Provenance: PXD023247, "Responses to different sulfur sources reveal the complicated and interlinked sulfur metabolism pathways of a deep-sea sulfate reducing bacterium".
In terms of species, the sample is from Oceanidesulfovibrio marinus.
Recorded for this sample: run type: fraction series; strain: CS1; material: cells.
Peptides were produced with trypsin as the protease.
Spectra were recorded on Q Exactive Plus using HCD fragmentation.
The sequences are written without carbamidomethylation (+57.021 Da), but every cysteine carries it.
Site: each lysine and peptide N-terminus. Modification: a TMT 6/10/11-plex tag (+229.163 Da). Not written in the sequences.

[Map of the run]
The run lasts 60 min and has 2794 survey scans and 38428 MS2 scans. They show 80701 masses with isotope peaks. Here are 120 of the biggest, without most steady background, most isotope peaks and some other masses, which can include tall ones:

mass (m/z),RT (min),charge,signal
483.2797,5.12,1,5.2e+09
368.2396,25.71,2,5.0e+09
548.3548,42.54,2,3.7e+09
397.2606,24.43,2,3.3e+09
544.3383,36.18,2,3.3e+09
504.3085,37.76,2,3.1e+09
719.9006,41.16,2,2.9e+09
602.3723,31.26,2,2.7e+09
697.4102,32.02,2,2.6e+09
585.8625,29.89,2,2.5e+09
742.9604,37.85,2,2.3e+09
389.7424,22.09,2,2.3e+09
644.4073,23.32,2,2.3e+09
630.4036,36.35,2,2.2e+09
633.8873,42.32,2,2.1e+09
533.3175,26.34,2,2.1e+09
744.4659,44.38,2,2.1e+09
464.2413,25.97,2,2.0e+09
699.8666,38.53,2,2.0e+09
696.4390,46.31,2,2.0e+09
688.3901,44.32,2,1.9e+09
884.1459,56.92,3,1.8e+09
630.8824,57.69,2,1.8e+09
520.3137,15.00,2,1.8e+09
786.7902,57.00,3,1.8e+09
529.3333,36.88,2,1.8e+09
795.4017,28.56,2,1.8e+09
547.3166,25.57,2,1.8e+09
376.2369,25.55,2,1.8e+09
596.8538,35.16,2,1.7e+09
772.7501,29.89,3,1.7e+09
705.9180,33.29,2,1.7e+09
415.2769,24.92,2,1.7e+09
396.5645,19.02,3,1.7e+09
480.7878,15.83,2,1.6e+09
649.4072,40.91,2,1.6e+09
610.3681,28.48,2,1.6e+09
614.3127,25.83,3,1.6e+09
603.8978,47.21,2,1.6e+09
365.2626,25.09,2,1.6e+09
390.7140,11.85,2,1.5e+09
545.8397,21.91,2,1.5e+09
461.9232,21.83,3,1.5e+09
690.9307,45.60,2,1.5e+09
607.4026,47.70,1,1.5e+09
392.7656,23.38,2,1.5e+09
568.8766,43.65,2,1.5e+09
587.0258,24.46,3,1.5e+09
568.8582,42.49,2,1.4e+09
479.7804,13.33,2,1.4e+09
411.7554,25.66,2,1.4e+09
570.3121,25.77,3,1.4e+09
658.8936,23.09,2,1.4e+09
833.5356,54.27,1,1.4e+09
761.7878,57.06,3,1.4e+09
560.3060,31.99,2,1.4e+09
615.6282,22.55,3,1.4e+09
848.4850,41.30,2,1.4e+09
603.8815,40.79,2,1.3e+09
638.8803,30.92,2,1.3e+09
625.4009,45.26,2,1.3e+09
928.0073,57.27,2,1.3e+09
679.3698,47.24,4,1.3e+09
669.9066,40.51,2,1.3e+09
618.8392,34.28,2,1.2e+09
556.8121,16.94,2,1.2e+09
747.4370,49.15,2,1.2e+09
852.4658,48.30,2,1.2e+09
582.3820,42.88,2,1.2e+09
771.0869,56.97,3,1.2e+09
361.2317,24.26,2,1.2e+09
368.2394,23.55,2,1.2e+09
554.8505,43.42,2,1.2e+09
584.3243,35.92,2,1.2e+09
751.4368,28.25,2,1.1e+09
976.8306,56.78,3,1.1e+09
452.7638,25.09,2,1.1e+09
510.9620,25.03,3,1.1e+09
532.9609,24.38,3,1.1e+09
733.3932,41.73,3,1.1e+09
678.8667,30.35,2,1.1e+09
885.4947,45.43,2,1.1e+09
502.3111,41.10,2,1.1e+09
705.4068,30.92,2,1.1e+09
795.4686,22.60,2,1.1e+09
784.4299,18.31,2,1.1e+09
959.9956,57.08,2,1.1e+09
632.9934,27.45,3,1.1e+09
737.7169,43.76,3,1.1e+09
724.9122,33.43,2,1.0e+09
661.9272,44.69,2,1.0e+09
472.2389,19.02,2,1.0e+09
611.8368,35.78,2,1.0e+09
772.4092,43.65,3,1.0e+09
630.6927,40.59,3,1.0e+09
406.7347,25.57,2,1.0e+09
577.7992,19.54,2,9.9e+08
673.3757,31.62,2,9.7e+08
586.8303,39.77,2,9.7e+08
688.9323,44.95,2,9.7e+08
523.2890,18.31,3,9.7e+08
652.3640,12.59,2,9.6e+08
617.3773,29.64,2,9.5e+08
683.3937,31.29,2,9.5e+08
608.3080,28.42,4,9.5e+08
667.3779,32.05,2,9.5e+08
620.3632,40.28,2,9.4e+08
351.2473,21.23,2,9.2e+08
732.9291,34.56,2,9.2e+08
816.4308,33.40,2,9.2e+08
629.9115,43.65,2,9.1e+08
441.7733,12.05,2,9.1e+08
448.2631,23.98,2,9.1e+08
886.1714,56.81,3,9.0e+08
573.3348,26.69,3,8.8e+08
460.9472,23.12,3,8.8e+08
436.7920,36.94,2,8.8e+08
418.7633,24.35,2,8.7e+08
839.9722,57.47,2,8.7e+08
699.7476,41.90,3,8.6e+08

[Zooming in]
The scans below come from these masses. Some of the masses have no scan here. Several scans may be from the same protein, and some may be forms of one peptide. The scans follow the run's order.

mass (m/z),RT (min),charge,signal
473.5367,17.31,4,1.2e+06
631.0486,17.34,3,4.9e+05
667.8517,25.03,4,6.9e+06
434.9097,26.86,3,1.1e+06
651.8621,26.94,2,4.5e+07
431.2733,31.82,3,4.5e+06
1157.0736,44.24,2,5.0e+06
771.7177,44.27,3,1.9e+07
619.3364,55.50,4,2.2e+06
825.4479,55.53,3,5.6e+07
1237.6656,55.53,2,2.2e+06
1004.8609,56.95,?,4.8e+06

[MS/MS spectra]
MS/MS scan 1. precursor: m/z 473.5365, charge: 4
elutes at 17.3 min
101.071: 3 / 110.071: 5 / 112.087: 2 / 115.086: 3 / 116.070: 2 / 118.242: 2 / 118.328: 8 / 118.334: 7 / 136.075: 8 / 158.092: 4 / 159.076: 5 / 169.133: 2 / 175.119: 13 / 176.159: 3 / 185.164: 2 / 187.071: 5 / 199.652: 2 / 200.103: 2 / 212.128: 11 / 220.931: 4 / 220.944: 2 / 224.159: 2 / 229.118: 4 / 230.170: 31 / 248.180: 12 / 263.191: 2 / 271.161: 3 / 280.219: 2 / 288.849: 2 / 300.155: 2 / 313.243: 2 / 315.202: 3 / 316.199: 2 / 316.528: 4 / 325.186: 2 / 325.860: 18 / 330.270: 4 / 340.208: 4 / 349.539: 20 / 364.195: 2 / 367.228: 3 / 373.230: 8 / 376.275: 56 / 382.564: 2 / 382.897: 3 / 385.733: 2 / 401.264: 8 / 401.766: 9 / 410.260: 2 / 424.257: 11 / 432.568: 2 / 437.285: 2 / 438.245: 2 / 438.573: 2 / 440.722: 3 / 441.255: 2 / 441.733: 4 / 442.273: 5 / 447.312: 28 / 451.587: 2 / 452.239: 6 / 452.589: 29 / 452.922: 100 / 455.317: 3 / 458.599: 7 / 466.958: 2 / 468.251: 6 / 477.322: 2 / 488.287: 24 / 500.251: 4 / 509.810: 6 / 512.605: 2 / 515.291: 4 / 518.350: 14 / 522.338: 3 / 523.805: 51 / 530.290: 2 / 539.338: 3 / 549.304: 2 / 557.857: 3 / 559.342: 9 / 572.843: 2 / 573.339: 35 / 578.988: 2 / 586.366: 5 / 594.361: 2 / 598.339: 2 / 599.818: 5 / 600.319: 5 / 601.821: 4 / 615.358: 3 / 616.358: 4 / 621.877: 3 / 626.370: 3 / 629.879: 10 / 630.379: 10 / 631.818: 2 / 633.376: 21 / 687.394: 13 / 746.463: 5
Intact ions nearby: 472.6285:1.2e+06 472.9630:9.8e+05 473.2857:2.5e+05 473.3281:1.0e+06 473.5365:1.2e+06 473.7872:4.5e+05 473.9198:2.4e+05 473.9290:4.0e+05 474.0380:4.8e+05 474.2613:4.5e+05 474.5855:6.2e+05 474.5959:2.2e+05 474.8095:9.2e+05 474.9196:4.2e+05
Match: RVPQHQAVIDAAK 99%
Source protein: SDR family oxidoreductase (E8L03_11170, A0ABX6NFR1)
Labelled peaks: y1 = 376.275, b7++ = 523.805, b8++ = 573.339, intact tag = 230.170, y2 = 447.312, b6++ = 488.287, y4 = 633.376, b7+++ = 349.539, b6+++ = 325.860, y3 = 518.350, b10++ = 687.394, b5++ = 424.257, b9++ M+1 = 630.379, b9++ = 629.879, b10+++ = 458.599, immonium H = 110.071, int(DA-CO) = 159.076, y5 = 746.463, int(DA) = 187.071, b7-NH3++ = 515.291, int(ID) = 229.118, immonium Q = 101.071, immonium R-NH3 = 112.087, int(IDA) = 300.155, int(QA) = 200.103, b8+++ = 382.564, int(VPQ) = 325.186, y2++ = 224.159

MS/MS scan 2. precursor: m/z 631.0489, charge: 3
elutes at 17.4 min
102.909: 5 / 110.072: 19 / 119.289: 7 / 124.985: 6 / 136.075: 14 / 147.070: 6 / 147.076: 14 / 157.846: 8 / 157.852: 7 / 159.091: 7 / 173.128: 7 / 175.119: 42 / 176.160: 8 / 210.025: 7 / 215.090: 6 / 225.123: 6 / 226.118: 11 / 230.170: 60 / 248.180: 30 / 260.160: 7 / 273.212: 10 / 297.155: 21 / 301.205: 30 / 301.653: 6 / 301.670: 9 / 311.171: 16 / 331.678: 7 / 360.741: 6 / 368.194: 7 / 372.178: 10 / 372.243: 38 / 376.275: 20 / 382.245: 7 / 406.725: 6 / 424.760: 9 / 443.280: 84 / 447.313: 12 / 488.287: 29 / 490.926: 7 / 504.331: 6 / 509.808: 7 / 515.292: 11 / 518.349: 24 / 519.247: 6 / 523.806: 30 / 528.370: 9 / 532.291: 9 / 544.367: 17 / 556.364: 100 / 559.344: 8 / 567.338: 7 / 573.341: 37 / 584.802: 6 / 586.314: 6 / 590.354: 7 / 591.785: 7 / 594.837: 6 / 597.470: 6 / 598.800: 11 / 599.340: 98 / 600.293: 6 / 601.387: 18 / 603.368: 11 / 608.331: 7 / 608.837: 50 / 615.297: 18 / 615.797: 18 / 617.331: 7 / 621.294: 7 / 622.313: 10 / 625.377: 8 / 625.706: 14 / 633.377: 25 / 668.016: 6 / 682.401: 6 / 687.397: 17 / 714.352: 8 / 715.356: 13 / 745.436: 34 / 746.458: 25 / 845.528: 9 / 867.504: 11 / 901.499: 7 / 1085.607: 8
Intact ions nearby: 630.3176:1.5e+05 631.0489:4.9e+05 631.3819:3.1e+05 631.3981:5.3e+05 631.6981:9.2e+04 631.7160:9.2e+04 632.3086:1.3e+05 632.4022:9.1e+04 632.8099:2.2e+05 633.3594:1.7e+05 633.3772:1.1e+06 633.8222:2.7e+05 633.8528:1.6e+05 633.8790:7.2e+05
Same neutral mass as scan 1, at another charge and at about the same time. Recurring here: that scan's b7++, b8++, b10++, y1, y2, y3, y4 and y5.
Match: RVPQHQAVIDAAK 99%
Source protein: SDR family oxidoreductase (E8L03_11170, A0ABX6NFR1)
Labelled peaks: intact tag = 230.170, b8++ = 573.341, b7++ = 523.806, b6++ = 488.287, y4 = 633.377, y5 = 746.458, y3 = 518.349, y1 = 376.275, immonium H = 110.072, b10++ = 687.397, p-NH3+++ M+1 = 625.706, y2 = 447.313, b7-NH3++ = 515.292, y6 = 845.528, p-NH3+++ = 625.377

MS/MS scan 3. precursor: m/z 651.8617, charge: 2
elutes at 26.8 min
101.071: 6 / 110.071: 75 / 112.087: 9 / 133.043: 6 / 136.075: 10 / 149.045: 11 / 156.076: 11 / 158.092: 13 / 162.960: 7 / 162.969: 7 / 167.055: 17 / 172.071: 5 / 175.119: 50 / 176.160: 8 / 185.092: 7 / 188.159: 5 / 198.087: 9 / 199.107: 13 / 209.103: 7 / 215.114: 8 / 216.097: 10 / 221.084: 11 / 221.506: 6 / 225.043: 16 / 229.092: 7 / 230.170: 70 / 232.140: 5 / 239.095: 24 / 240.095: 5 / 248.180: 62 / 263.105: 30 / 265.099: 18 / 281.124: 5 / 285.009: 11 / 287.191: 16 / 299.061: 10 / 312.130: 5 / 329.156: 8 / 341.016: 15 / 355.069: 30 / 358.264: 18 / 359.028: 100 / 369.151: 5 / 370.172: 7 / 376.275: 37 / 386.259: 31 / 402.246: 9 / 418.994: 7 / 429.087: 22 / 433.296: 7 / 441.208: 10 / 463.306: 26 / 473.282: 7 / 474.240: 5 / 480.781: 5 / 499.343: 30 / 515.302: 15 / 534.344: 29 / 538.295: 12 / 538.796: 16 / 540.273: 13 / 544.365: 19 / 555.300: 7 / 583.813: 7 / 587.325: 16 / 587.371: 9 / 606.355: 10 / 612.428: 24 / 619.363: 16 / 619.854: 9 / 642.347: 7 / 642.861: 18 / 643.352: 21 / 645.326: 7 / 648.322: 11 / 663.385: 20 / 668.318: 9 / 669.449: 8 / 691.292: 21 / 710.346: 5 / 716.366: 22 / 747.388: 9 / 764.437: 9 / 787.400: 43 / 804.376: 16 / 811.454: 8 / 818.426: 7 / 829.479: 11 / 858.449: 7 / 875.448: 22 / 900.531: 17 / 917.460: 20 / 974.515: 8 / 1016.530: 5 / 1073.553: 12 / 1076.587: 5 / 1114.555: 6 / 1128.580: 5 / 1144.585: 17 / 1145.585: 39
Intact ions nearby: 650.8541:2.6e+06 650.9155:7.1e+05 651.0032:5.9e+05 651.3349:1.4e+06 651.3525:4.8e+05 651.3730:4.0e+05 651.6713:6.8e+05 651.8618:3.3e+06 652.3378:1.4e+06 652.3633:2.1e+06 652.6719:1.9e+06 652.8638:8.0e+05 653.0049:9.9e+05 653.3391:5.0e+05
Match: GVLLGCAGNGR 99%
Source protein: SDR family oxidoreductase (E8L03_11170, A0ABX6NFR1)
Labelled peaks: intact tag = 230.170, y1 = 175.119, b2 = 386.259, b3 = 499.343, b4 = 612.428, y7 = 691.292, p-NH3++ = 643.352, y9 = 917.460, p-H2O++ = 642.861, a2 = 358.264, b1 = 287.191, y8 = 804.376, y1-NH3 = 158.092, b6 = 829.479, immonium R-NH3 = 112.087, y2-NH3 = 215.114, b5 = 669.449, y3-NH3 = 329.156, int(GNG) = 229.092, immonium C(cam) = 133.043, y10 = 1016.530, y5 = 474.240, y2 = 232.140

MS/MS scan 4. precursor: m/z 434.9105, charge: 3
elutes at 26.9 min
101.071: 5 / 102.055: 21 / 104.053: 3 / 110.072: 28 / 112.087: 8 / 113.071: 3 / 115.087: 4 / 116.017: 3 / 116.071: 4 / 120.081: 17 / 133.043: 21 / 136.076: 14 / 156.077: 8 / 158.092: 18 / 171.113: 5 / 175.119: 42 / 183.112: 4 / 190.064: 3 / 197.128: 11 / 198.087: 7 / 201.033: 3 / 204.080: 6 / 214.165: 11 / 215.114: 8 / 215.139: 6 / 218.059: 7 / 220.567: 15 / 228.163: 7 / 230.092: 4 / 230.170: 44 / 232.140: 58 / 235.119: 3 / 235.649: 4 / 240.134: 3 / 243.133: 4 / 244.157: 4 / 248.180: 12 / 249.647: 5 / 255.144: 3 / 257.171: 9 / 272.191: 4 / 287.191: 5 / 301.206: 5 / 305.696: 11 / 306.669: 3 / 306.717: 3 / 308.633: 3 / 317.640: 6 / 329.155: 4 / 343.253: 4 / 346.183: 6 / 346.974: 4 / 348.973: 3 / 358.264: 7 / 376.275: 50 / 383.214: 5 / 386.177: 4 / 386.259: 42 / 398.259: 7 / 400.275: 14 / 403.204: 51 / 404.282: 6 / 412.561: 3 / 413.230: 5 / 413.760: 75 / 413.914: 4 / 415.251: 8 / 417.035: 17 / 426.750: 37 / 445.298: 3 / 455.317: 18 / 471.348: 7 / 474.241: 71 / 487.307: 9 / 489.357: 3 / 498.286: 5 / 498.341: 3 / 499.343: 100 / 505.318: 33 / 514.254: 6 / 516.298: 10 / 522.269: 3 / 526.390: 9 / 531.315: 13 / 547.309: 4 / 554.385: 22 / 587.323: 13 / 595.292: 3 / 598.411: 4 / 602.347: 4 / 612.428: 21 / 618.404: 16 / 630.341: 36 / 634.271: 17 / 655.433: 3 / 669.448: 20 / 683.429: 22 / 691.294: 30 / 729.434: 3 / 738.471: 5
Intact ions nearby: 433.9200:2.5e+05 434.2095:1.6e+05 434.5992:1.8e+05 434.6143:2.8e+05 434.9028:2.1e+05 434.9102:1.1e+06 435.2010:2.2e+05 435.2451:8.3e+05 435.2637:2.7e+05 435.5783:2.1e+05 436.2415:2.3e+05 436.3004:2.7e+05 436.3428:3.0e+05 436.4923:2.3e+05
The same neutral mass as scan 3, at another charge and at about the same time. The peaks in common include scan 3's b2, b3, b4, b5, y1, y2, y5 and y7.
Match: GVLLGCAGNGR 99%
Source protein: SDR family oxidoreductase (E8L03_11170, A0ABX6NFR1)
Labelled peaks: b3 = 499.343, y5 = 474.241, y2 = 232.140, y4 = 403.204, intact tag = 230.170, y1 = 175.119, b2 = 386.259, y7 = 691.294, immonium C(cam) = 133.043, b4 = 612.428, b5 = 669.448, y1-NH3 = 158.092, y6 = 634.271, immonium R-NH3 = 112.087, y2-NH3 = 215.114, a3 = 471.348, a2 = 358.264, y6++ = 317.640, y3 = 346.183, b1 = 287.191, y4-NH3 = 386.177, y3-NH3 = 329.155

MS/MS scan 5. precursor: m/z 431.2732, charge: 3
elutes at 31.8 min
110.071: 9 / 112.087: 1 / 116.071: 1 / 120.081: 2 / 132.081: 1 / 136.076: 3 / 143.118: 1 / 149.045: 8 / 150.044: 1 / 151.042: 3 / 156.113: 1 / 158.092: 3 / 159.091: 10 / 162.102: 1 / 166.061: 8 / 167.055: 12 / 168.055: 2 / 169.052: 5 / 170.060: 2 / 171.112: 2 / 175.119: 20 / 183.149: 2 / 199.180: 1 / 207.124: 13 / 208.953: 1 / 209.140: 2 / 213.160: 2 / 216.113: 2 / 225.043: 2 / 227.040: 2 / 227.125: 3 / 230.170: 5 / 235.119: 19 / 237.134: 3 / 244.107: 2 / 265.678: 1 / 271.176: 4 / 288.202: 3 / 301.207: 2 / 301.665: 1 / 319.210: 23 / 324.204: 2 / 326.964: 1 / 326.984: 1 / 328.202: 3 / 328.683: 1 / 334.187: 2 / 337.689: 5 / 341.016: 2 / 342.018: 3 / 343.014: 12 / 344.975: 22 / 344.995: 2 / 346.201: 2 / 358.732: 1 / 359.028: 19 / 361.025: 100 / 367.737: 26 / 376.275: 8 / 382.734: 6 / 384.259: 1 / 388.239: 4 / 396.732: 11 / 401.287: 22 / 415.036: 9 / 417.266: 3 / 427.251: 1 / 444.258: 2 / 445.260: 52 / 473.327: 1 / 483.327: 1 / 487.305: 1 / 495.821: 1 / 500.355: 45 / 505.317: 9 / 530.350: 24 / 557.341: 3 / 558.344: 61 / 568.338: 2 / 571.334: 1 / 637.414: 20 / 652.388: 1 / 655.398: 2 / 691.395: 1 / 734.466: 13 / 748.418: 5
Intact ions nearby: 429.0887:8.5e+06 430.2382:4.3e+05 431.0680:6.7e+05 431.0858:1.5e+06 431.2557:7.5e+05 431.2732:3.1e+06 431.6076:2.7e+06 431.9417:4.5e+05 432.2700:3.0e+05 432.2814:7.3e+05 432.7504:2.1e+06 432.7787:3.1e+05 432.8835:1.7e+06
Match: ASGIPHVLLR 99%
Source protein: SDR family oxidoreductase (E8L03_11170, A0ABX6NFR1)
Labelled peaks: b4 = 558.344, b3 = 445.260, y4 = 500.355, y6++ = 367.737, a4 = 530.350, y5++ = 319.210, y3 = 401.287, y5 = 637.414, y1 = 175.119, int(PH) = 235.119, y6 = 734.466, int(PH-CO) = 207.124, b6++ = 396.732, immonium H = 110.071, intact tag = 230.170, b2 = 388.239, y2-NH3 = 271.176, y1-NH3 = 158.092, a3 = 417.266, int(HV) = 237.134, y2 = 288.202, b1 = 301.207, int(HV-CO) = 209.140, int(PHV) = 334.187, int(GI) = 171.112, b5 = 655.398, int(VL) = 213.160, int(GI-CO) = 143.118, y3-NH3 = 384.259, y9-H2O++ = 487.305, immonium R-NH3 = 112.087, y4-NH3 = 483.327, b3-H2O = 427.251

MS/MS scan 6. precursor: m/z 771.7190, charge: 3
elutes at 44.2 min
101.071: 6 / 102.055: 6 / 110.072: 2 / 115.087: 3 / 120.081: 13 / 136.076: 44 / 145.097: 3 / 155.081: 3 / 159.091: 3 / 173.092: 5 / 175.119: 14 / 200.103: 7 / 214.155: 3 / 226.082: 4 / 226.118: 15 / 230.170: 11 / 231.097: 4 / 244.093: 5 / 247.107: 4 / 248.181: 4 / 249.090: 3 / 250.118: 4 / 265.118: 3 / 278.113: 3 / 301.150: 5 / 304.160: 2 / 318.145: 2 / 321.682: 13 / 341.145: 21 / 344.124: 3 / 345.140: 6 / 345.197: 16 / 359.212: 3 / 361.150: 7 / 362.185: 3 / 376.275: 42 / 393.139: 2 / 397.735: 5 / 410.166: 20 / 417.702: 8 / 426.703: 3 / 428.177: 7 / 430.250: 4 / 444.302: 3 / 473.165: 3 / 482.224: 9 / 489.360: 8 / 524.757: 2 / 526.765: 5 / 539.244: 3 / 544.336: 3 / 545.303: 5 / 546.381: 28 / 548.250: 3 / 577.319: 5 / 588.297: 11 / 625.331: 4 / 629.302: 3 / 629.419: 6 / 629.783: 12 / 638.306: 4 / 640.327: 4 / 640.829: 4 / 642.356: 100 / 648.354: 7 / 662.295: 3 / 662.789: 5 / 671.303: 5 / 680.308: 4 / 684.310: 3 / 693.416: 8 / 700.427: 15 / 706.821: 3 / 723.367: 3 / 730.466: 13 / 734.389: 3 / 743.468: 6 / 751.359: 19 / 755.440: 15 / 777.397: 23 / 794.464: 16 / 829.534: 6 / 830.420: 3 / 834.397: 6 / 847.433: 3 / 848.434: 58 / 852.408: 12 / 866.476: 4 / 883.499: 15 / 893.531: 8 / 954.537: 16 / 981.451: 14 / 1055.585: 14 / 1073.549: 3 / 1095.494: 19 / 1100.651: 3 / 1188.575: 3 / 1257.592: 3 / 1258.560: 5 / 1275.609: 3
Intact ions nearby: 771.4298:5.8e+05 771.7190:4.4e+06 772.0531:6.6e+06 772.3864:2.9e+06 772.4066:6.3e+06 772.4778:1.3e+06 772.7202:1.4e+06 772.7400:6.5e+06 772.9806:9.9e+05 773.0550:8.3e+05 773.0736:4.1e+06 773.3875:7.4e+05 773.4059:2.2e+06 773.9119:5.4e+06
Match: N(deam)GWYTENYTAQIPGALER 99%
Source protein: SDR family oxidoreductase (E8L03_11170, A0ABX6NFR1)
Labelled peaks: y6 = 642.356, immonium Y = 136.076, b4 = 751.359, b7 = 1095.494, b1 = 345.197, y9 = 954.537, y7 = 755.440, y8 = 883.499, int(PGA) = 226.118, b6 = 981.451, y1 = 175.119, y10 = 1055.585, y6++ = 321.682, b5 = 852.408, b3 = 588.297, intact tag = 230.170, immonium E = 102.055, b5-H2O = 834.397, immonium Q = 101.071, int(TEN) = 345.140, int(TAQ) = 301.150, y5 = 545.303, b8 = 1258.560, y6-NH3 = 625.331, y8-NH3 = 866.476, a4 = 723.367, immonium W = 159.091, y2 = 304.160

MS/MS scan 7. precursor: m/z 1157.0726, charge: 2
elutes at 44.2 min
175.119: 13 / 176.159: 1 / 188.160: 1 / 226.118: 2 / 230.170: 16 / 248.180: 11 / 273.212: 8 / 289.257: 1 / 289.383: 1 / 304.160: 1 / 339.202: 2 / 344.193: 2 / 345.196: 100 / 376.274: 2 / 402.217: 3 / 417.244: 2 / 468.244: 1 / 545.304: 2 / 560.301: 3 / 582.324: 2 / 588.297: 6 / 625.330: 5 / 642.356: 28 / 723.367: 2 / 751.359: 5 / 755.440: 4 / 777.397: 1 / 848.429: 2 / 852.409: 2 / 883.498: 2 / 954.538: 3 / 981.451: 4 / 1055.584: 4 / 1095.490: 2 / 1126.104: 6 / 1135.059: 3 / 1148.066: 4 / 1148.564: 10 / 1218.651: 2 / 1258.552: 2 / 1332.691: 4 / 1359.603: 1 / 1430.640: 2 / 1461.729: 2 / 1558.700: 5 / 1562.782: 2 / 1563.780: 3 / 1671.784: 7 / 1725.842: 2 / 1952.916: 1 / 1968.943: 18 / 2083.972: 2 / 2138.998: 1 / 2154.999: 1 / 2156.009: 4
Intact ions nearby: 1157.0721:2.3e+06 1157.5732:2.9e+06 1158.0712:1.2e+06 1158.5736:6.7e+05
The same neutral mass as scan 6, in a different charge state and at about the same time. Shared peaks include that scan's y1, y2, y5, y6, y7, y8, y9 and y10.
Match: N(deam)GWYTENYTAQIPGALER 99%
Source protein: SDR family oxidoreductase (E8L03_11170, A0ABX6NFR1)
Labelled peaks: b1 = 345.196, y6 = 642.356, y17 = 1968.943, intact tag = 230.170, y1 = 175.119, p-NH3++ = 1148.564, b12 = 1671.784, b3 = 588.297, b4 = 751.359, b11 = 1558.700, y6-NH3 = 625.330, p-H2O++ = 1148.066, b6 = 981.451, y7 = 755.440, y12 = 1332.691, y10 = 1055.584, b2 = 402.217, a3 = 560.301, y9 = 954.538, y14 M+1 = 1563.780, a4 = 723.367, y14 = 1562.782, b7 = 1095.490, b8 = 1258.552, y8 = 883.498, y15 = 1725.842, b5 = 852.409, y13 = 1461.729, y3 = 417.244, y11 = 1218.651, b10 = 1430.640, int(PGA) = 226.118, int(QIP) = 339.202, y5 = 545.304, int(PGALE) = 468.244, b9 = 1359.603, y2 = 304.160

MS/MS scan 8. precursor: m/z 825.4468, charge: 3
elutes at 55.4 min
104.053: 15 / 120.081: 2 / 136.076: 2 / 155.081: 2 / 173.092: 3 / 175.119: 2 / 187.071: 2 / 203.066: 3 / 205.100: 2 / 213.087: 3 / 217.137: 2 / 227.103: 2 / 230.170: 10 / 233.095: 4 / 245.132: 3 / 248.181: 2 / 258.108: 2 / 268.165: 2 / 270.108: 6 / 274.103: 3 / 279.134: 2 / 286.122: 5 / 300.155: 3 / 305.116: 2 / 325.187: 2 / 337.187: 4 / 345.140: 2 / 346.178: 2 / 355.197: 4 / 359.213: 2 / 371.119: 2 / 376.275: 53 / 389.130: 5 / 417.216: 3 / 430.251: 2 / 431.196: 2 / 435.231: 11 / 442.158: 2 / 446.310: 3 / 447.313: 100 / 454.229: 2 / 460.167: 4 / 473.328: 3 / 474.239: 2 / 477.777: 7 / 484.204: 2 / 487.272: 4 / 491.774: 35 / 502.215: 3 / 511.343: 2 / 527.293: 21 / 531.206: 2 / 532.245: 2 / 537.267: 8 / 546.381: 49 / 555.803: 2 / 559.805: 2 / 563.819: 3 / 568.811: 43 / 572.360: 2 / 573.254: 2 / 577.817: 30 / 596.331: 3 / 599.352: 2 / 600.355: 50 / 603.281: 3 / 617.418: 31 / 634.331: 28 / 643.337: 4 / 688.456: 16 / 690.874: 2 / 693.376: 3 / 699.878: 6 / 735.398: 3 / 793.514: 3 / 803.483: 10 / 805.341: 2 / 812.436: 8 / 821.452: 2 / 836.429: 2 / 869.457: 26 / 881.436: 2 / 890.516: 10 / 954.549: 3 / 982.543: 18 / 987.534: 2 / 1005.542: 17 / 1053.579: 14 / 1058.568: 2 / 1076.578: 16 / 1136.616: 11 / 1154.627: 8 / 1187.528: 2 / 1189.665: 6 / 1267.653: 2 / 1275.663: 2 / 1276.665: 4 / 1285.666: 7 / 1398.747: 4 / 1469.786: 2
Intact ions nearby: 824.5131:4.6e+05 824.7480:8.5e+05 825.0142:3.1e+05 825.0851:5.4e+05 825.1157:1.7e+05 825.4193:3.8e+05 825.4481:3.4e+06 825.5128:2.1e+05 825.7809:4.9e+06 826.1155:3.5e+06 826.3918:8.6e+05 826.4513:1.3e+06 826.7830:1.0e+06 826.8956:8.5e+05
Match: EAGLPDGIATMLADSDAAVAK 99%
Source protein: SDR family oxidoreductase (E8L03_11170, A0ABX6NFR1)
Labelled peaks: y2 = 447.313, y1 = 376.275, b4 = 600.355, y3 = 546.381, y4 = 617.418, b7 = 869.457, b8 = 982.543, y8 = 1005.542, y5 = 688.456, y9 = 1076.578, immonium M = 104.053, b9 = 1053.579, b10-H2O = 1136.616, y6 = 803.483, intact tag = 230.170, y7 = 890.516, b6 = 812.436, b10 = 1154.627, b11 = 1285.666, int(PDG) = 270.108, y10 = 1189.665, int(ADSD) = 389.130, int(TM) = 233.095, b3 = 487.272, b12 = 1398.747, int(ML) = 245.132, a8 = 954.549, int(AT) = 173.092, int(PD) = 213.087, int(IATM) = 417.216, int(ADS) = 274.103, int(LAD) = 300.155, int(DS) = 203.066, b1 = 359.213, int(TML) = 346.178, int(PDGIA) = 454.229, int(TM-CO) = 205.100, b11-H2O = 1267.653, y20++ = 1058.568, a4 = 572.360, int(SDAA) = 345.140, int(AT-H2O) = 155.081, y8-H2O = 987.534, int(ML-CO) = 217.137, int(AD) = 187.071, b2 = 430.251, int(GLP) = 268.165, b13 = 1469.786, int(DAA) = 258.108, int(MLAD) = 431.196

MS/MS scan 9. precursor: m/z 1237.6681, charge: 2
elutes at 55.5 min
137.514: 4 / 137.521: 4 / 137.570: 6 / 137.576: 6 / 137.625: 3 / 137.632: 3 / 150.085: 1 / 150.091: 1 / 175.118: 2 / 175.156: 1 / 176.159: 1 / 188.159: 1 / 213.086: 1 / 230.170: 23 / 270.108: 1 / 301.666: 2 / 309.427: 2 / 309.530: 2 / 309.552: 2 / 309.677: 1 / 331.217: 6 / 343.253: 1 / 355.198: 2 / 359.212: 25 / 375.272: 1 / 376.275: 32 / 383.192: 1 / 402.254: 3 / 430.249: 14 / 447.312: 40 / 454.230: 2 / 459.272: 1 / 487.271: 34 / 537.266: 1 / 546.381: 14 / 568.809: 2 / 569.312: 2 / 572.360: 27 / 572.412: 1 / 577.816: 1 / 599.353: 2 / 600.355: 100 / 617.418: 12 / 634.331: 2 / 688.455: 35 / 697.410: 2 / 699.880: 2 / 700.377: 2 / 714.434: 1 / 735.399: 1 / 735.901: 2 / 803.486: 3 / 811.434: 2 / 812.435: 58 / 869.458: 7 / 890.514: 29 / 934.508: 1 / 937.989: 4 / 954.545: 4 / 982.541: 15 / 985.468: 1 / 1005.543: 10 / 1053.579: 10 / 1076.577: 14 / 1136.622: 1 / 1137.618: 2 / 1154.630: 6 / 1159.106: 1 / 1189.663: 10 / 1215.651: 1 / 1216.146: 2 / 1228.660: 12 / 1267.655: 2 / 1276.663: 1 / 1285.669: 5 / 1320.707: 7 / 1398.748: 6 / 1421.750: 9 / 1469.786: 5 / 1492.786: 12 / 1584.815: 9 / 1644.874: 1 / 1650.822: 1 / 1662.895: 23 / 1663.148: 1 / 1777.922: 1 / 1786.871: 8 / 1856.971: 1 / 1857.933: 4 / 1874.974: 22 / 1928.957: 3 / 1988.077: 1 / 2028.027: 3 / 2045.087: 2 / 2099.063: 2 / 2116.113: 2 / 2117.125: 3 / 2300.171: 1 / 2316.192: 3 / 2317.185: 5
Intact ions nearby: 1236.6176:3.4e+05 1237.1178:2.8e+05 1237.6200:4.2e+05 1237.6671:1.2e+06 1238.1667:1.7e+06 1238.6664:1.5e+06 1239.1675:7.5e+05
Same neutral mass as scan 8, at another charge and at about the same time. The peaks in common include that scan's y3, y4, y5, y6, y7, y8, y9 and y10.
Match: EAGLPDGIATMLADSDAAVAK 99%
Source protein: SDR family oxidoreductase (E8L03_11170, A0ABX6NFR1)
Labelled peaks: b4 = 600.355, b6 = 812.435, y2 = 447.312, y5 = 688.455, b3 = 487.271, y1 = 376.275, y7 = 890.514, a4 = 572.360, b1 = 359.212, y15 = 1662.895, intact tag = 230.170, y17 = 1874.974, b8 = 982.541, b2 = 430.249, y3 = 546.381, y9 = 1076.577, y4 = 617.418, p-H2O++ = 1228.660, y13 = 1492.786, y10 = 1189.663, y8 = 1005.543, b9 = 1053.579, y12 = 1421.750, b14 = 1584.815, b16 = 1786.871, b7 = 869.458, y11 = 1320.707, b12 = 1398.748, a1 = 331.217, b10 = 1154.630, b11 = 1285.669, b13 = 1469.786, a8 = 954.545, y17++ = 937.989, y6 = 803.486, b19 = 2028.027, a2 = 402.254, y20 M+1 = 2117.125, b18 = 1928.957, int(PDGIA) = 454.230, b20 = 2099.063, y19 = 2045.087, y20 = 2116.113, b5 = 697.410, b11-H2O = 1267.655, int(PDG) = 270.108, int(GLPD) = 383.192, int(PD) = 213.086, b10-H2O = 1136.622, a3 = 459.272, y16 = 1777.922, y17-H2O = 1856.971, y15-H2O = 1644.874

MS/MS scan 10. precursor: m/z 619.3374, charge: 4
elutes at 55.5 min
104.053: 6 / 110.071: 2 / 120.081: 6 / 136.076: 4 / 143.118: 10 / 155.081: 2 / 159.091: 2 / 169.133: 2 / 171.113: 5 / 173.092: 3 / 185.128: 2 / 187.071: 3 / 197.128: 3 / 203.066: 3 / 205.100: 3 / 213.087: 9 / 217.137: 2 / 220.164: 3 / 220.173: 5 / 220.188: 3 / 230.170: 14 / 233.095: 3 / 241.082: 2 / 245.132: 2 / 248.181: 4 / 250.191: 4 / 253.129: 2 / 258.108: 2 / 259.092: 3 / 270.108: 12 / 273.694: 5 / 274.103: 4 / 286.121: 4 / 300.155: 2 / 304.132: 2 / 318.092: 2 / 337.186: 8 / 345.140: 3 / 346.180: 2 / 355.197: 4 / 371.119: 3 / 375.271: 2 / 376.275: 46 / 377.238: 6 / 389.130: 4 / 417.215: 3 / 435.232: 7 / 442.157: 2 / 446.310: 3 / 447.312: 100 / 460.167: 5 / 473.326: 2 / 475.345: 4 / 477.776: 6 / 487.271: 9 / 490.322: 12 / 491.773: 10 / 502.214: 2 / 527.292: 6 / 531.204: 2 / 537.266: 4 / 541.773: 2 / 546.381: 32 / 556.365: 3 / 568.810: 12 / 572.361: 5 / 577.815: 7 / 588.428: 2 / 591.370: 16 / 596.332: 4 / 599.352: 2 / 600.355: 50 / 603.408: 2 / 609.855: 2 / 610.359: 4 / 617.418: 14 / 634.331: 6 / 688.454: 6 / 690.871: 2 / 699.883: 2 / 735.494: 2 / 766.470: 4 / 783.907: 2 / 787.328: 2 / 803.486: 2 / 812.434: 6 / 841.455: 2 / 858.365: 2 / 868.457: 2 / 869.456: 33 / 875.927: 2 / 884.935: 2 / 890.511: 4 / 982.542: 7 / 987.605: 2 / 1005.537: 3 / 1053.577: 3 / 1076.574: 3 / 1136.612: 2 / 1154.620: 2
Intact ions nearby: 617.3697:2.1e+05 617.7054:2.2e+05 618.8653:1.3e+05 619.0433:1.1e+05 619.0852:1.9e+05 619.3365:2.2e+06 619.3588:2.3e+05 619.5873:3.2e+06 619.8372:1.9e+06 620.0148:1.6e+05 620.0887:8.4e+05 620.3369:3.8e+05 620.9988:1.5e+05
The same neutral mass as scan 9, in a different charge state and at about the same time. Shared peaks include that scan's y2, y3, y4, y5, y6, y7, y8 and y9.
Match: EAGLPDGIATMLADSDAAVAK 99%
Source protein: SDR family oxidoreductase (E8L03_11170, A0ABX6NFR1)
Labelled peaks: y2 = 447.312, b4 = 600.355, y1 = 376.275, b7 = 869.456, y3 = 546.381, intact tag = 230.170, y4 = 617.418, int(PDG) = 270.108, int(GL-CO) = 143.118, b3 = 487.271, int(PD) = 213.087, b8 = 982.542, immonium M = 104.053, y5 = 688.454, b6 = 812.434, int(GL) = 171.113, a4 = 572.361, y3++ = 273.694, int(ADS) = 274.103, y7 = 890.511, int(ADSD) = 389.130, int(ATM-H2O) = 286.121, int(IATM) = 417.215, int(TM) = 233.095, int(AD) = 187.071, int(SDAA) = 345.140, int(DS) = 203.066, int(TM-CO) = 205.100, int(AT) = 173.092, y9 = 1076.574, b9 = 1053.577, y8 = 1005.537, int(DAA) = 258.108, b10-H2O = 1136.612, int(IA) = 185.128, int(LAD) = 300.155, int(AT-H2O) = 155.081, int(TML) = 346.180, int(ML-CO) = 217.137, int(DSD) = 318.092, y6 = 803.486, int(ML) = 245.132, int(ATM) = 304.132, b10 = 1154.620, a7 = 841.455

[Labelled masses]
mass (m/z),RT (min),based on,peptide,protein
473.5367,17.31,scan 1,RVPQHQAVIDAAK,SDR family oxidoreductase (A0ABX6NFR1)
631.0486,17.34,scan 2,RVPQHQAVIDAAK,SDR family oxidoreductase (A0ABX6NFR1)
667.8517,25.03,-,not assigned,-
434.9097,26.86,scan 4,GVLLGCAGNGR,SDR family oxidoreductase (A0ABX6NFR1)
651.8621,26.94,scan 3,GVLLGCAGNGR,SDR family oxidoreductase (A0ABX6NFR1)
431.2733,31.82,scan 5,ASGIPHVLLR,SDR family oxidoreductase (A0ABX6NFR1)
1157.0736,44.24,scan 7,N(deam)GWYTENYTAQIPGALER,SDR family oxidoreductase (A0ABX6NFR1)
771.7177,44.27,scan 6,N(deam)GWYTENYTAQIPGALER,SDR family oxidoreductase (A0ABX6NFR1)
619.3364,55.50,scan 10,EAGLPDGIATMLADSDAAVAK,SDR family oxidoreductase (A0ABX6NFR1)
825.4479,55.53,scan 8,EAGLPDGIATMLADSDAAVAK,SDR family oxidoreductase (A0ABX6NFR1)
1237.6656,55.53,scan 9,EAGLPDGIATMLADSDAAVAK,SDR family oxidoreductase (A0ABX6NFR1)
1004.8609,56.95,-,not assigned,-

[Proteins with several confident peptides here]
- Scans 1, 2, 3, 4, 5, 6, 7, 8, 9 and 10: 5 peptides of SDR family oxidoreductase (E8L03_11170, A0ABX6NFR1). These scans cover residues 80-92, 127-165 and 233-253 of its 282 residues.